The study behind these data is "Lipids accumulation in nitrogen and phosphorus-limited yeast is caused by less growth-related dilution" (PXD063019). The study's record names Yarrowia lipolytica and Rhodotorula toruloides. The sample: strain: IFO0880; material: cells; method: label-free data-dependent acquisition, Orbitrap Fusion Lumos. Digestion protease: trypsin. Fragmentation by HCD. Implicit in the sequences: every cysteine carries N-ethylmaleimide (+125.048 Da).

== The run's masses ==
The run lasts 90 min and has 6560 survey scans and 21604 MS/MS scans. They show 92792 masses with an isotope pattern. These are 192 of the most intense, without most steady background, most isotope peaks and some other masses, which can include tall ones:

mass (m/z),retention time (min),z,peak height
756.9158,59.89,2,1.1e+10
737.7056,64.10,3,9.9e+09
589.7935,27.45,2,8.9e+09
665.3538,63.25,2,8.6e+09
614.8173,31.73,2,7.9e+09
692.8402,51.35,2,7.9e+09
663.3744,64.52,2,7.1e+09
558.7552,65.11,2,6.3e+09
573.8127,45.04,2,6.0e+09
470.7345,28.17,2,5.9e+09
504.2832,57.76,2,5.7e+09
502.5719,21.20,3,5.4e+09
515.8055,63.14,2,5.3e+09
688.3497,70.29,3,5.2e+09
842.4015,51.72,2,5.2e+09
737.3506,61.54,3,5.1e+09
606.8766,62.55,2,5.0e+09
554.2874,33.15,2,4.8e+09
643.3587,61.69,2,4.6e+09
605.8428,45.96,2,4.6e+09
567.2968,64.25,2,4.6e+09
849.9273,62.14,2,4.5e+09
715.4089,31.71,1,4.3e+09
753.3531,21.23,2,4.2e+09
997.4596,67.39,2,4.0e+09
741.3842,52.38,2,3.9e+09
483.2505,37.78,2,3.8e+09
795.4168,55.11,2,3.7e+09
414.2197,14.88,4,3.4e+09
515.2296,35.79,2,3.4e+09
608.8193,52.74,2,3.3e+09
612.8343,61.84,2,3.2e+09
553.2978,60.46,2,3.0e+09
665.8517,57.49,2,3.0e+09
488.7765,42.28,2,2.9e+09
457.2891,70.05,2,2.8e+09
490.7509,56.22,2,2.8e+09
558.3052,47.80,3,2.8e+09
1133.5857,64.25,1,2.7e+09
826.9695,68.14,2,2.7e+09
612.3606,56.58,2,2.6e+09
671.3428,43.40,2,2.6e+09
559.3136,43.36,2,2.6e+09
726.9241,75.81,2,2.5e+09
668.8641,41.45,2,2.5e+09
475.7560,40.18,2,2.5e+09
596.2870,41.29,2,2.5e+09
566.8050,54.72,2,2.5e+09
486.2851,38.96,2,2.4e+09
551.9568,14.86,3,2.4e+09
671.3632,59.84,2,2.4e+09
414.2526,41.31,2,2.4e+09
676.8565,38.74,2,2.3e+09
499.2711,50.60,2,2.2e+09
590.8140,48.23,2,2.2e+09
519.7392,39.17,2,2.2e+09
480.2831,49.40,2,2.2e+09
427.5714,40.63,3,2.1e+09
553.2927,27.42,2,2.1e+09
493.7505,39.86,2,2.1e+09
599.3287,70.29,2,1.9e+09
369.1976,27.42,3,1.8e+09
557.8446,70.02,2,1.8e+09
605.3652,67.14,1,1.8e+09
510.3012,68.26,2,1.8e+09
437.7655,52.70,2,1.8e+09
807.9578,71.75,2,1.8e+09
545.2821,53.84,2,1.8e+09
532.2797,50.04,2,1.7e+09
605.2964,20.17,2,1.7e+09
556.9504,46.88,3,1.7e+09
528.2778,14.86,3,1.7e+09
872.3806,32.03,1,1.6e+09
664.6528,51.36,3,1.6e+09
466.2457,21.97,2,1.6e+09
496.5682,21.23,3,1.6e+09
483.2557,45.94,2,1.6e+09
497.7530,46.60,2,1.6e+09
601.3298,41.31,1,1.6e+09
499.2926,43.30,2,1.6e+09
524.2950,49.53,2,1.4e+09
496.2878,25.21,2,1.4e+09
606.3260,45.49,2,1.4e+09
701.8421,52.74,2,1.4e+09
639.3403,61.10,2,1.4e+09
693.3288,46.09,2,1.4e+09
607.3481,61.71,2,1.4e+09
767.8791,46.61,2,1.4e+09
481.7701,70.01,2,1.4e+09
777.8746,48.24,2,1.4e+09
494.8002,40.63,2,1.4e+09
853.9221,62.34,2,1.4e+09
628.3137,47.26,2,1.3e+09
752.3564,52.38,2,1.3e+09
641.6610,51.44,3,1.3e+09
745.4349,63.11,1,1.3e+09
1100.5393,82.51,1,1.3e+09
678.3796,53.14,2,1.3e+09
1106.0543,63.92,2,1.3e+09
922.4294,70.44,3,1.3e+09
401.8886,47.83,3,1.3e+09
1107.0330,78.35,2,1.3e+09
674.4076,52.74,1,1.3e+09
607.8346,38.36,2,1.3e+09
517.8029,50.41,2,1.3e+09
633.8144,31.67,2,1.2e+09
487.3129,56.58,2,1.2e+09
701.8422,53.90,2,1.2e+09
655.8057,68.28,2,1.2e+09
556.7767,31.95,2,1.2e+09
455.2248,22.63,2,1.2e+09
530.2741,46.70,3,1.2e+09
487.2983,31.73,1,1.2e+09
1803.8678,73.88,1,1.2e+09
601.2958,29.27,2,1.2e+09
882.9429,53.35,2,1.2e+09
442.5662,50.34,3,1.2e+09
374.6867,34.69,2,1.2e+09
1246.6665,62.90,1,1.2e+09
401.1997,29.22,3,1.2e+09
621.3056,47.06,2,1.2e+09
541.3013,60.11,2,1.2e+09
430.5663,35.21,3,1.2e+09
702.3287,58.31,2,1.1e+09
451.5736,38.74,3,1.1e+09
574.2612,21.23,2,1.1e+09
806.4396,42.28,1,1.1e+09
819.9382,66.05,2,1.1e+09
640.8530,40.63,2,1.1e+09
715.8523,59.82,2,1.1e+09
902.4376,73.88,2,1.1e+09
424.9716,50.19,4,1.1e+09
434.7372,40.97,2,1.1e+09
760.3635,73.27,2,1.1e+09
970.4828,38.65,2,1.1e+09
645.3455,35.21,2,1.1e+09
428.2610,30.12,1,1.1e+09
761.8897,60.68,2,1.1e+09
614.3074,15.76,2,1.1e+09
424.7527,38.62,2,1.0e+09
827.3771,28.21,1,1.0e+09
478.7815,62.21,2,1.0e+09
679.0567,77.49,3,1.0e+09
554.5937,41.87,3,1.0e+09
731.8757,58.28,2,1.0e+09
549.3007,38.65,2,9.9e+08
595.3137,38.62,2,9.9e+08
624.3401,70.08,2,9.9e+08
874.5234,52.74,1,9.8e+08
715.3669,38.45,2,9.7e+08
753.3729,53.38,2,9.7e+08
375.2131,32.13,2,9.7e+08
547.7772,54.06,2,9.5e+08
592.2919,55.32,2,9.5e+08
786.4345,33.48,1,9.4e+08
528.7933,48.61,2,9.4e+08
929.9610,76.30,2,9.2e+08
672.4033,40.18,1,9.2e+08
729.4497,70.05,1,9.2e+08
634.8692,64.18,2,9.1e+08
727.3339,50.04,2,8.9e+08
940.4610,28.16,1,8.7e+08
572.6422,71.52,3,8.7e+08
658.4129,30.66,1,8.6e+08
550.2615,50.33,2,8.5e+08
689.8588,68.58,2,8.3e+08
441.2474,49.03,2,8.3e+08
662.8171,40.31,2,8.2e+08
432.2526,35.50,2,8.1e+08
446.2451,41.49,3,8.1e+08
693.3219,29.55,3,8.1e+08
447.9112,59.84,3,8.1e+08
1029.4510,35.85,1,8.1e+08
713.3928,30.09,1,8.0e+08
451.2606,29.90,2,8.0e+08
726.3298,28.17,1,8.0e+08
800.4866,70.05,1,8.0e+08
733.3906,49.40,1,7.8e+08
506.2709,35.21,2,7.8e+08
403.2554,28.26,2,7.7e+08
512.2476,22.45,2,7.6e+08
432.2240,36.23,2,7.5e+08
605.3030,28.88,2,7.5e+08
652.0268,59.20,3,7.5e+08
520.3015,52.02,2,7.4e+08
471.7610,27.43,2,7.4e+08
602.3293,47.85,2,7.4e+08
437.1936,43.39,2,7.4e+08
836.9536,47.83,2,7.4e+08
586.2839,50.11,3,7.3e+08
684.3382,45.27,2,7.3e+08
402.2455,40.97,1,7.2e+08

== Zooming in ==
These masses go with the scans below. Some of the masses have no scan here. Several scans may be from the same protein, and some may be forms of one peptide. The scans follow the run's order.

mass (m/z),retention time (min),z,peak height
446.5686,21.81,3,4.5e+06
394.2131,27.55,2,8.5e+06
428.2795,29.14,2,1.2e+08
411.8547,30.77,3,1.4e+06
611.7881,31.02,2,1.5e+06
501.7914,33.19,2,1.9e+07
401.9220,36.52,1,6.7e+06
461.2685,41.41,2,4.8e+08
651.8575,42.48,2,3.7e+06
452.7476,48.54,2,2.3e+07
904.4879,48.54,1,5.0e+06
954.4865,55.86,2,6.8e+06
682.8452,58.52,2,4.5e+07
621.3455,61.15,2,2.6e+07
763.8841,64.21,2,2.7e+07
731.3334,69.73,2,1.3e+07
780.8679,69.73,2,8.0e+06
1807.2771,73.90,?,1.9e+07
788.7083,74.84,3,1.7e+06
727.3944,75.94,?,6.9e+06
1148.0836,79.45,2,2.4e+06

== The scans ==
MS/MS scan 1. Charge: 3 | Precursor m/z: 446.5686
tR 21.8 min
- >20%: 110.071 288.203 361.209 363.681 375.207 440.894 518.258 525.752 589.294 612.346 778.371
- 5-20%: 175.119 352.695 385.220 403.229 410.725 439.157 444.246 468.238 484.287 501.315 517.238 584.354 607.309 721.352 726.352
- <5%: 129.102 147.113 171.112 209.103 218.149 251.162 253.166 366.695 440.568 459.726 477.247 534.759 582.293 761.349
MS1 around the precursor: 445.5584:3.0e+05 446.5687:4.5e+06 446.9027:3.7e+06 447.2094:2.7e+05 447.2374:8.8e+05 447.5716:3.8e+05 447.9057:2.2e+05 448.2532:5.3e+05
First choice: LRDVQHADDLR (0.99)
Source protein: BY PROTMAP: gi|472587622|gb|EMS25118.1| kinesin family member 4/7/21/27 [Rhodosporidium toruloides NP11] gi|647398671|emb|CDR42794.1| RHTO0S07e04192g1_1 [Rhodosporidium toruloides] (FGENESH: predicted gene_7.112, A0A0K3CKY8)
Assigned peaks:
Imm-H 110.071
y1 175.119
int(HA) 209.103
b2-NH3 253.166
y2 288.203
y6^2 363.681
b6-NH3^2 366.695
b6^2 375.207
b3 385.220
y3 403.229
b7^2 410.725
int(HADD) 439.157
precursor-H2O^3 440.568
precursor-NH3^3 440.894
b8-NH3^2 459.726
b8^2 468.238
y8^2 477.247
b4 484.287
b9-NH3^2 517.238
y4 518.258
b9^2 525.752
y9^2 534.759
b10^2 582.293
a5 584.354
y5 589.294
b5 612.346
y6 726.352

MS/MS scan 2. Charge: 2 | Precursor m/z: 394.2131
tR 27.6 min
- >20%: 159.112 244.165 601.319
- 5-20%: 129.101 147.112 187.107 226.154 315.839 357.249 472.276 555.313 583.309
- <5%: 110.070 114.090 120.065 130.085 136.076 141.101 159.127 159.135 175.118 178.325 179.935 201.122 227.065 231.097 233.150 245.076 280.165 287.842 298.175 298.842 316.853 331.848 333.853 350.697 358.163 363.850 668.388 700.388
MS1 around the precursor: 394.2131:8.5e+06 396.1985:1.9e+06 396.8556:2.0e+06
First choice: SVEDLPK (0.99)
Source protein: Elongation factor 1-alpha (AAT19DRAFT_12693, A0A2T0AH02)
Assigned peaks:
y1-H2O 129.101
y1-NH3 130.085
y1 147.112
a2 159.112
b2 187.107
y2-H2O 226.154
int(ED-H2O) 227.065
y2 244.165
int(ED) 245.076
y6^2 350.697
y3 357.249
int(EDL) 358.163
y4 472.276
y5-H2O 583.309
y5 601.319
y6 700.388

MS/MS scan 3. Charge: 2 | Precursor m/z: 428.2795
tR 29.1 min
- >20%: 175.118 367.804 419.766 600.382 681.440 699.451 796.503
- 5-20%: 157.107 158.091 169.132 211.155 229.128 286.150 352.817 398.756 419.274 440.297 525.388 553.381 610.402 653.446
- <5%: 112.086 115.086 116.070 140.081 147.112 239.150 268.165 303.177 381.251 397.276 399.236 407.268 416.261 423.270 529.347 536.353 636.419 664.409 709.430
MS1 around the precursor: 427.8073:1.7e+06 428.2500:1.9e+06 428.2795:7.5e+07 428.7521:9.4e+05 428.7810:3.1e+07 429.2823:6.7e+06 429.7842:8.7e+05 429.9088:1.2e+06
First choice: RVALIGAR (0.98)
Source protein: acetylglutamate kinase (FGENESH: predicted gene_10.67, A0A0K3CIA0)
Assigned peaks:
Imm-R-NH3 112.086
y1-H2O 157.107
y1-NH3 158.091
y1 175.118
y2-NH3 229.128
b2-NH3 239.150
y3-NH3 286.150
y3 303.177
y4-NH3 399.236
y4 416.261
precursor-H2O^2 419.274
precursor-NH3^2 419.766
b4-NH3 423.270
b4 440.297
a5 525.388
y5 529.347
b5-NH3 536.353
b5 553.381
y6 600.382
b6 610.402
a7 653.446
b7-NH3 664.409
b7 681.440
y7 699.451

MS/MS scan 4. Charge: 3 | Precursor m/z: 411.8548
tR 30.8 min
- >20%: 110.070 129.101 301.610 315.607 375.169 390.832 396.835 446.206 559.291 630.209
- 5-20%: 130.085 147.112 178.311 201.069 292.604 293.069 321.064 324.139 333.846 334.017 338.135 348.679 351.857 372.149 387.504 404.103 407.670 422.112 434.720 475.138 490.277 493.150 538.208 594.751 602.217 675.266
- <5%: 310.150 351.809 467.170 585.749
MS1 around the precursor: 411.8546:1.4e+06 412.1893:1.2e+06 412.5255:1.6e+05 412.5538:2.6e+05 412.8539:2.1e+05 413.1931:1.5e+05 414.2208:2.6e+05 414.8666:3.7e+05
First choice: CHTAHIACK (0.99)
Source protein: Elongation factor 1-alpha (AAT19DRAFT_12693, A0A2T0AH02)
Assigned peaks:
Imm-H 110.070
y1-H2O 129.101
y1-NH3 130.085
y1 147.112
a1 201.069
int(HTA) 310.150
b5^2 338.135
y5^2 348.679
y2 375.169
y7^2 434.720
y3 446.206
b3 467.170
b4 538.208
y4 559.291
b5 675.266

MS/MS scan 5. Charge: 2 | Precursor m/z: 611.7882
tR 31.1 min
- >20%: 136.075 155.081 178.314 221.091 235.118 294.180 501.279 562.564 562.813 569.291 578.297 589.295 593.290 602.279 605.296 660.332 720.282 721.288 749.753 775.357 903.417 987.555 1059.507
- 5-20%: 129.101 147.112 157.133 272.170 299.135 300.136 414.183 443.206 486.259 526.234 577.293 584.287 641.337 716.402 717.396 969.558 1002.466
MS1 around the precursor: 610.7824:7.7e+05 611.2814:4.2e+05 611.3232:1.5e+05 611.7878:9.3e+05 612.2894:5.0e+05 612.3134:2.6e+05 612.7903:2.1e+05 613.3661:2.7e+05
First choice: YGVQDAGEVER (0.99)
Source protein: acetylglutamate kinase (FGENESH: predicted gene_10.67, A0A0K3CIA0)
Assigned peaks:
Imm-Y 136.075
b2 221.091
y8-H2O^2 443.206
y5 589.295
y6 660.332
y7 775.357
y8 903.417
y10 1059.507

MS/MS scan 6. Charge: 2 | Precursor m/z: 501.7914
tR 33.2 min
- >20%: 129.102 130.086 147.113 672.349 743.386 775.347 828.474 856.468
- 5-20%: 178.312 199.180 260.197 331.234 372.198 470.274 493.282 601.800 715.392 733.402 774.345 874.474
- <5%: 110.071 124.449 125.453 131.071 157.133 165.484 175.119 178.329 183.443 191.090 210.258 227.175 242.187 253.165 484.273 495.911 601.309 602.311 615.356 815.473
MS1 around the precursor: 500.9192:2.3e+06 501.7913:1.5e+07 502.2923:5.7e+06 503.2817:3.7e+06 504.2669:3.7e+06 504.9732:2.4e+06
First choice: LRAEMAALK (0.95)
Source protein: BY PROTMAP: gi|472587622|gb|EMS25118.1| kinesin family member 4/7/21/27 [Rhodosporidium toruloides NP11] gi|647398671|emb|CDR42794.1| RHTO0S07e04192g1_1 [Rhodosporidium toruloides] (FGENESH: predicted gene_7.112, A0A0K3CKY8)
Assigned peaks:
y1-H2O 129.102
y1-NH3 130.086
y1 147.113
y2-H2O 242.187
b2-NH3 253.165
y2 260.197
y3 331.234
b7^2 372.198
b4 470.274
precursor-NH3^2 493.282
b5 601.309
b6 672.349
a7 715.392
b7 743.386
a8 828.474
b8 856.468

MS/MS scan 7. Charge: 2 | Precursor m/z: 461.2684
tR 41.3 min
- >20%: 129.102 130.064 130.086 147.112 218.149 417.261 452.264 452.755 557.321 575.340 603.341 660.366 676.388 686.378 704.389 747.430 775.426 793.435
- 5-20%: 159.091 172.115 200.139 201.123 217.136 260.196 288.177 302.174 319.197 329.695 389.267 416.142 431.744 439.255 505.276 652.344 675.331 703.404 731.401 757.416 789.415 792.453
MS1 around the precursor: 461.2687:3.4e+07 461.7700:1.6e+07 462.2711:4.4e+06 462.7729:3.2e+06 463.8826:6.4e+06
First choice: RLFWTAK (0.99)
Source protein: acetylglutamate kinase (FGENESH: predicted gene_10.67, A0A0K3CIA0)
Assigned peaks:
y1-H2O 129.102
y1-NH3 130.086
y1 147.112
Imm-W 159.091
y2-H2O 200.139
y2-NH3 201.123
y2 218.149
b4^2 302.174
y3 319.197
a3 389.267
b3 417.261
precursor-H2O^2 452.264
precursor-NH3^2 452.755
y4 505.276
b4 603.341
y5 652.344
a5 676.388
b5-H2O 686.378
b5 704.389
a6 747.430
b6-H2O 757.416
b6 775.426

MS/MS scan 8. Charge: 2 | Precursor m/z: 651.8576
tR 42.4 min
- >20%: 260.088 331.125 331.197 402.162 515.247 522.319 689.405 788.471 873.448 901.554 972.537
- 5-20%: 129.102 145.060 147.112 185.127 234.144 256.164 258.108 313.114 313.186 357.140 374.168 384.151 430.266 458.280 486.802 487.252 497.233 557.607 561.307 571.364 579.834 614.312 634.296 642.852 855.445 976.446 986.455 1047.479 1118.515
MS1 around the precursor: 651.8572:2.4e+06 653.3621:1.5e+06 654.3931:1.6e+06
First choice: SGDAAIVKMVPSK (0.99)
Source protein: Elongation factor 1-alpha (AAT19DRAFT_12693, A0A2T0AH02)
Assigned peaks:
y1-H2O 129.102
b2 145.060
y1 147.112
int(AI) 185.127
y2 234.144
int(AAI) 256.164
int(DAA) 258.108
b3 260.088
b4-H2O 313.114
y3-H2O 313.186
b4 331.125
y3 331.197
a5 374.168
b5-H2O 384.151
b5 402.162
y4 430.266
int(VKMV) 458.280
y9^2 486.802
a6 487.252
b6-H2O 497.233
b6 515.247
y10^2 522.319
y5 561.307
y11^2 579.834
b7 614.312
precursor-H2O^2 642.852
y6 689.405
y7 788.471
b9-H2O 855.445
b9 873.448
y8 901.554

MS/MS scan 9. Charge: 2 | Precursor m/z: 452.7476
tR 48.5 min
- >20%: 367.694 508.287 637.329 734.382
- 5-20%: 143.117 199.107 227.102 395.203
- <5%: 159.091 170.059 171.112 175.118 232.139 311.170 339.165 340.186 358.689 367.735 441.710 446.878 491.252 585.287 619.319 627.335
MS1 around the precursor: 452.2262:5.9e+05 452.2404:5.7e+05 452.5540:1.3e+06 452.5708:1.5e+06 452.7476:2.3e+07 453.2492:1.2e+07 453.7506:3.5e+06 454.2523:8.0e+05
First choice: GLPELYGR (0.99)
Source protein: acetylglutamate kinase (FGENESH: predicted gene_10.67, A0A0K3CIA0)
Assigned peaks:
a2 143.117
b2 171.112
y1 175.118
int(PE-CO) 199.107
int(PE) 227.102
y2 232.139
int(LPE) 340.186
y6-H2O^2 358.689
y6^2 367.694
y3 395.203
y4 508.287
y5-H2O 619.319
y5 637.329
y6 734.382

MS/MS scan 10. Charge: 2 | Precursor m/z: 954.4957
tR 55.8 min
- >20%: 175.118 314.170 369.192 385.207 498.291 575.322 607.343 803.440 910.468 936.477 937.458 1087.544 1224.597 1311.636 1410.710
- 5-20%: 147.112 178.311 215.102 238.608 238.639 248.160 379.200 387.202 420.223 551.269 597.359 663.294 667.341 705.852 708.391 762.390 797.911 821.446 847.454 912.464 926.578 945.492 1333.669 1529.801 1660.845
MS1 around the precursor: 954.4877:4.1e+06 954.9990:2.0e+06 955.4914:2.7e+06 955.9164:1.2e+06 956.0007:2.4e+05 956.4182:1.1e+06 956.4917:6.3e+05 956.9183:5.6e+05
First choice: DVVAIVSHPEGQTPVMTK (0.99)
Source protein: acetylglutamate kinase (FGENESH: predicted gene_10.67, A0A0K3CIA0)
Assigned peaks:
y1 147.112
b2 215.102
y2 248.160
b3 314.170
y3 379.200
b4 385.207
b5 498.291
y5 575.322
b6 597.359
b13^2 667.341
y13^2 705.852
y14^2 762.390
y15^2 797.911
b8-H2O 803.440
b8 821.446
y16^2 847.454
precursor-H2O^2 945.492
y10 1087.544
y11 1224.597
y12 1311.636
b13 1333.669
y13 1410.710
b15 1529.801
b16 1660.845

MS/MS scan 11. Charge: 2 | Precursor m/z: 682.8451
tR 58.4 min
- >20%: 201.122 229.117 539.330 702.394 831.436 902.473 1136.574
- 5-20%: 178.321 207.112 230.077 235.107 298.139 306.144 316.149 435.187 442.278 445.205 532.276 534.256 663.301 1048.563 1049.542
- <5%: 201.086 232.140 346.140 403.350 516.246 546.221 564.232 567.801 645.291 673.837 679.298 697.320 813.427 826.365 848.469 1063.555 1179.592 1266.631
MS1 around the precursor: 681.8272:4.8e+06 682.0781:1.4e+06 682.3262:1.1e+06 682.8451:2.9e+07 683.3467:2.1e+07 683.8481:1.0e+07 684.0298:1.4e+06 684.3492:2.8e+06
First choice: VESFAEYPPLGR (0.99)
Source protein: Elongation factor 1-alpha (AAT19DRAFT_12693, A0A2T0AH02)
Assigned peaks:
int(AE) 201.086
a2 201.122
int(SF-CO) 207.112
b2 229.117
y2 232.140
int(SF) 235.107
b3-H2O 298.139
int(SFA) 306.144
b3 316.149
int(ESFA) 435.187
y4 442.278
b4-H2O 445.205
b5-H2O 516.246
b5 534.256
y5 539.330
b6-H2O 645.291
b6 663.301
precursor-H2O^2 673.837
y6 702.394
y7-H2O 813.427
b7 826.365
y7 831.436
y8 902.473
y9 1049.542
y10 1136.574

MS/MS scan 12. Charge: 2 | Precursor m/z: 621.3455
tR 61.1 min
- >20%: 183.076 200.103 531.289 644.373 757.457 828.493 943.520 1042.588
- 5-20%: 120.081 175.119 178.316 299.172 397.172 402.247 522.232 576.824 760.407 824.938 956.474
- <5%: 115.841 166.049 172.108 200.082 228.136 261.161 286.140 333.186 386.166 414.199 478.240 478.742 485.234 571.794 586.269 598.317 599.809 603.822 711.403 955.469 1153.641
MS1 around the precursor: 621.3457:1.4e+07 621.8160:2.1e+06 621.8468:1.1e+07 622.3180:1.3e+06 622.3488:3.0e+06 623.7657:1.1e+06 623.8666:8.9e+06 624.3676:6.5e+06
First choice: AQVDALLEQVR (0.99)
Source protein: BY PROTMAP: gi|472587622|gb|EMS25118.1| kinesin family member 4/7/21/27 [Rhodosporidium toruloides NP11] gi|647398671|emb|CDR42794.1| RHTO0S07e04192g1_1 [Rhodosporidium toruloides] (FGENESH: predicted gene_7.112, A0A0K3CKY8)
Assigned peaks:
a2 172.108
y1 175.119
b2-NH3 183.076
b2 200.103
int(QV) 228.136
int(VDA) 286.140
b3 299.172
b4-NH3 397.172
y3 402.247
b4 414.199
b5 485.234
y4 531.289
y10-H2O^2 576.824
b6 598.317
y5 644.373
b7 711.403
y6 757.457
y7 828.493
y8 943.520
y9 1042.588

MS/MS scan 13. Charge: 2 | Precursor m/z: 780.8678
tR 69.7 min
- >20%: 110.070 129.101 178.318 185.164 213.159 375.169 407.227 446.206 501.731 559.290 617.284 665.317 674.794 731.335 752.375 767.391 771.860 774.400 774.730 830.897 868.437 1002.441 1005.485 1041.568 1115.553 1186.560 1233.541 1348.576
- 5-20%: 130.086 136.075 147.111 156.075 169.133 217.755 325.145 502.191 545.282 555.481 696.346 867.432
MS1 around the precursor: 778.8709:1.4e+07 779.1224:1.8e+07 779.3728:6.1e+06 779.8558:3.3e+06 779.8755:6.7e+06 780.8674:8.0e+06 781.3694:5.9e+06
Compared with scan 4, this peptide measures about 327.18 Da heavier. Shared peaks include that scan's y1, y2, y3 and y4. Shifted by that mass, divided by the ion's charge: scan 4's b5 to 1002.441 (b8 here), b5^2 to 501.731 (b8^2 here).
First choice: VLDCHTAHIACK (0.99)
Source protein: Elongation factor 1-alpha (AAT19DRAFT_12693, A0A2T0AH02)
Assigned peaks:
Imm-H 110.070
y1-H2O 129.101
y1-NH3 130.086
y1 147.111
a2 185.164
b2 213.159
y2 375.169
y3 446.206
b8^2 501.731
y4 559.290
y9^2 617.284
y10^2 674.794
y5 696.346
y11^2 731.335
y6 767.391
precursor-H2O^2 771.860
y7 868.437
b8 1002.441
y8 1005.485
b10 1186.560
y9 1233.541
y10 1348.576

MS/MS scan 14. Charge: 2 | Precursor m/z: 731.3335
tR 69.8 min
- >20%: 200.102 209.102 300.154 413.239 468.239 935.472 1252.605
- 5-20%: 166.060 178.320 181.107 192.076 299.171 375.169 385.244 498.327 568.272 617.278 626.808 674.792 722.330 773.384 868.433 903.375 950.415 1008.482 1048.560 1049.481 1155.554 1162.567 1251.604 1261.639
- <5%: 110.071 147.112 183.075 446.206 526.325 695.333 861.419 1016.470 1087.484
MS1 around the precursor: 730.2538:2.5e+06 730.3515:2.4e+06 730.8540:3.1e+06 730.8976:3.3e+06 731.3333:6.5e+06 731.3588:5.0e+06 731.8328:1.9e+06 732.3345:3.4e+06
Compared with scan 13, the neutral mass is about 99.07 Da lighter. The two peak together, so the shorter may have broken off the longer in the ion source. Shared peaks include scan 13's y1, y2, y3, y7, y9^2 and y10^2. Moved by the same mass: scan 13's b8 to 903.375 (b7 here).
First choice: LDCHTAHIACK (0.90)
Source protein: Elongation factor 1-alpha (AAT19DRAFT_12693, A0A2T0AH02)
Assigned peaks:
Imm-H 110.071
y1 147.112
y2 375.169
y3 446.206
y9^2 617.278
y10^2 674.792
precursor-H2O^2 722.330
y7 868.433
b7 903.375
b8 1016.470

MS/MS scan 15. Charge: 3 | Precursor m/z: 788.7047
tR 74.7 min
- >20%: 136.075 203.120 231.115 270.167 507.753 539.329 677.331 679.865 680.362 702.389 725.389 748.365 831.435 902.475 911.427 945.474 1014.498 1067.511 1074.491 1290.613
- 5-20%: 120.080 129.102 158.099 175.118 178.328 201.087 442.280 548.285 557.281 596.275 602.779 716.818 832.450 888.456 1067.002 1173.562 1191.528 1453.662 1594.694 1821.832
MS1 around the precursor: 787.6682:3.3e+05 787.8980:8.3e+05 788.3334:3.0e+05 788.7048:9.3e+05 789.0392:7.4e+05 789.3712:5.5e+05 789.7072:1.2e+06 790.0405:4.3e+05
First choice: MVPSKPMCVESFAEYPPLGR via the M+1 peak (0.90)
Source protein: Elongation factor 1-alpha (AAT19DRAFT_12693, A0A2T0AH02)
Assigned peaks:
Imm-F 120.080
Imm-Y 136.075
y1 175.118
a2 203.120
b2 231.115
y5^2 270.167
y4 442.280
y5 539.329
y6 702.389
y7 831.435
y8 902.475
y18^2 1067.002
y18^2 isotope 1067.511

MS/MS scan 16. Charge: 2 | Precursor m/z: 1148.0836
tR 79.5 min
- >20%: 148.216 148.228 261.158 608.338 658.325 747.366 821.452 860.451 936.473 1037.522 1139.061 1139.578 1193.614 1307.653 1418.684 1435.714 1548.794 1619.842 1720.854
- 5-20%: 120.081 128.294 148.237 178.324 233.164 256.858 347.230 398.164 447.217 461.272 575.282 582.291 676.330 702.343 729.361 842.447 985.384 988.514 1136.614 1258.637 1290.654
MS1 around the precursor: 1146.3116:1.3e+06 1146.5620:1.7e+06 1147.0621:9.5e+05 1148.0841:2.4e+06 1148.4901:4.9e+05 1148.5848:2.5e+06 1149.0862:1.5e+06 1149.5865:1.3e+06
First choice: FLAN(deam)QTAIQNGVTDNVFNSIK (0.90) or FLANQ(deam)TAIQNGVTDNVFNSIK (0.05)
Source protein: acetylglutamate kinase (FGENESH: predicted gene_10.67, A0A0K3CIA0)
Assigned peaks (first sequence):
Imm-F 120.081
a2 233.164
b2 261.158
y3 347.230
b4 447.217
y4 461.272
b5 575.282
y5 608.338
b6-H2O 658.325
b6 676.330
b7-H2O 729.361
b7 747.366
y7 821.452
b8-H2O 842.447
b8 860.451
y8 936.473
b9 988.514
y9 1037.522
precursor-H2O^2 1139.061
precursor-NH3^2 1139.578
y11 1193.614
b12 1258.637
y12 1307.653
y13-NH3 1418.684
y13 1435.714
y14 1548.794
y15 1619.842
y16 1720.854

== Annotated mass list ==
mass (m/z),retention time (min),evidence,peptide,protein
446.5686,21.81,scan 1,LRDVQHADDLR,BY PROTMAP: gi|472587622|gb|EMS25118.1| kinesin family member 4/7/21/27 [Rhodosporidium toruloides NP11] gi|647398671|emb|CDR42794.1| RHTO0S07e04192g1_1 [Rhodosporidium toruloides] (A0A0K3CKY8)
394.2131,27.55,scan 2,SVEDLPK,Elongation factor 1-alpha (A0A2T0AH02)
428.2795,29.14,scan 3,RVALIGAR,acetylglutamate kinase (A0A0K3CIA0)
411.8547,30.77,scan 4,CHTAHIACK,Elongation factor 1-alpha (A0A2T0AH02)
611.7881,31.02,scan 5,YGVQDAGEVER,acetylglutamate kinase (A0A0K3CIA0)
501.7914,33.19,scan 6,LRAEMAALK,BY PROTMAP: gi|472587622|gb|EMS25118.1| kinesin family member 4/7/21/27 [Rhodosporidium toruloides NP11] gi|647398671|emb|CDR42794.1| RHTO0S07e04192g1_1 [Rhodosporidium toruloides] (A0A0K3CKY8)
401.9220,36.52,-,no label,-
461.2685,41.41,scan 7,RLFWTAK,acetylglutamate kinase (A0A0K3CIA0)
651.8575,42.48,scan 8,SGDAAIVKMVPSK,Elongation factor 1-alpha (A0A2T0AH02)
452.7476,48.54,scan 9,GLPELYGR,acetylglutamate kinase (A0A0K3CIA0)
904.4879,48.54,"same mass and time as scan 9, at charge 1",GLPELYGR,acetylglutamate kinase (A0A0K3CIA0)
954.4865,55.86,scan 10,DVVAIVSHPEGQTPVMTK,acetylglutamate kinase (A0A0K3CIA0)
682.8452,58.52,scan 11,VESFAEYPPLGR,Elongation factor 1-alpha (A0A2T0AH02)
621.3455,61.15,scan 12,AQVDALLEQVR,BY PROTMAP: gi|472587622|gb|EMS25118.1| kinesin family member 4/7/21/27 [Rhodosporidium toruloides NP11] gi|647398671|emb|CDR42794.1| RHTO0S07e04192g1_1 [Rhodosporidium toruloides] (A0A0K3CKY8)
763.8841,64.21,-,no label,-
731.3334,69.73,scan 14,LDCHTAHIACK,Elongation factor 1-alpha (A0A2T0AH02)
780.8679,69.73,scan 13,VLDCHTAHIACK,Elongation factor 1-alpha (A0A2T0AH02)
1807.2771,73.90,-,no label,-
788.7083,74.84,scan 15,MVPSKPMCVESFAEYPPLGR via the M+1 peak,Elongation factor 1-alpha (A0A2T0AH02)
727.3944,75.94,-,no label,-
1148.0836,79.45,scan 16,FLAN(deam)QTAIQNGVTDNVFNSIK (site uncertain),acetylglutamate kinase (A0A0K3CIA0)

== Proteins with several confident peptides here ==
- Scans 1, 6 and 12: 3 peptides of BY PROTMAP: gi|472587622|gb|EMS25118.1| kinesin family member 4/7/21/27 [Rhodosporidium toruloides NP11] gi|647398671|emb|CDR42794.1| RHTO0S07e04192g1_1 [Rhodosporidium toruloides] (FGENESH: predicted gene_7.112, A0A0K3CKY8). These scans cover residues 485-493, 1312-1322 and 1334-1344 of its 2243 residues.
- Scans 2, 4, 8, 11, 13, 14 and 15: 7 peptides of Elongation factor 1-alpha (AAT19DRAFT_12693, A0A2T0AH02). These scans cover residues 358-369, 384-390 and 394-421 of its 461 residues.
- Scans 3, 5, 7, 9, 10 and 16: 6 peptides of acetylglutamate kinase (FGENESH: predicted gene_10.67, A0A0K3CIA0). These scans cover residues 416-454, 459-465, 492-502, 574-581 and 690-697 of its 909 residues.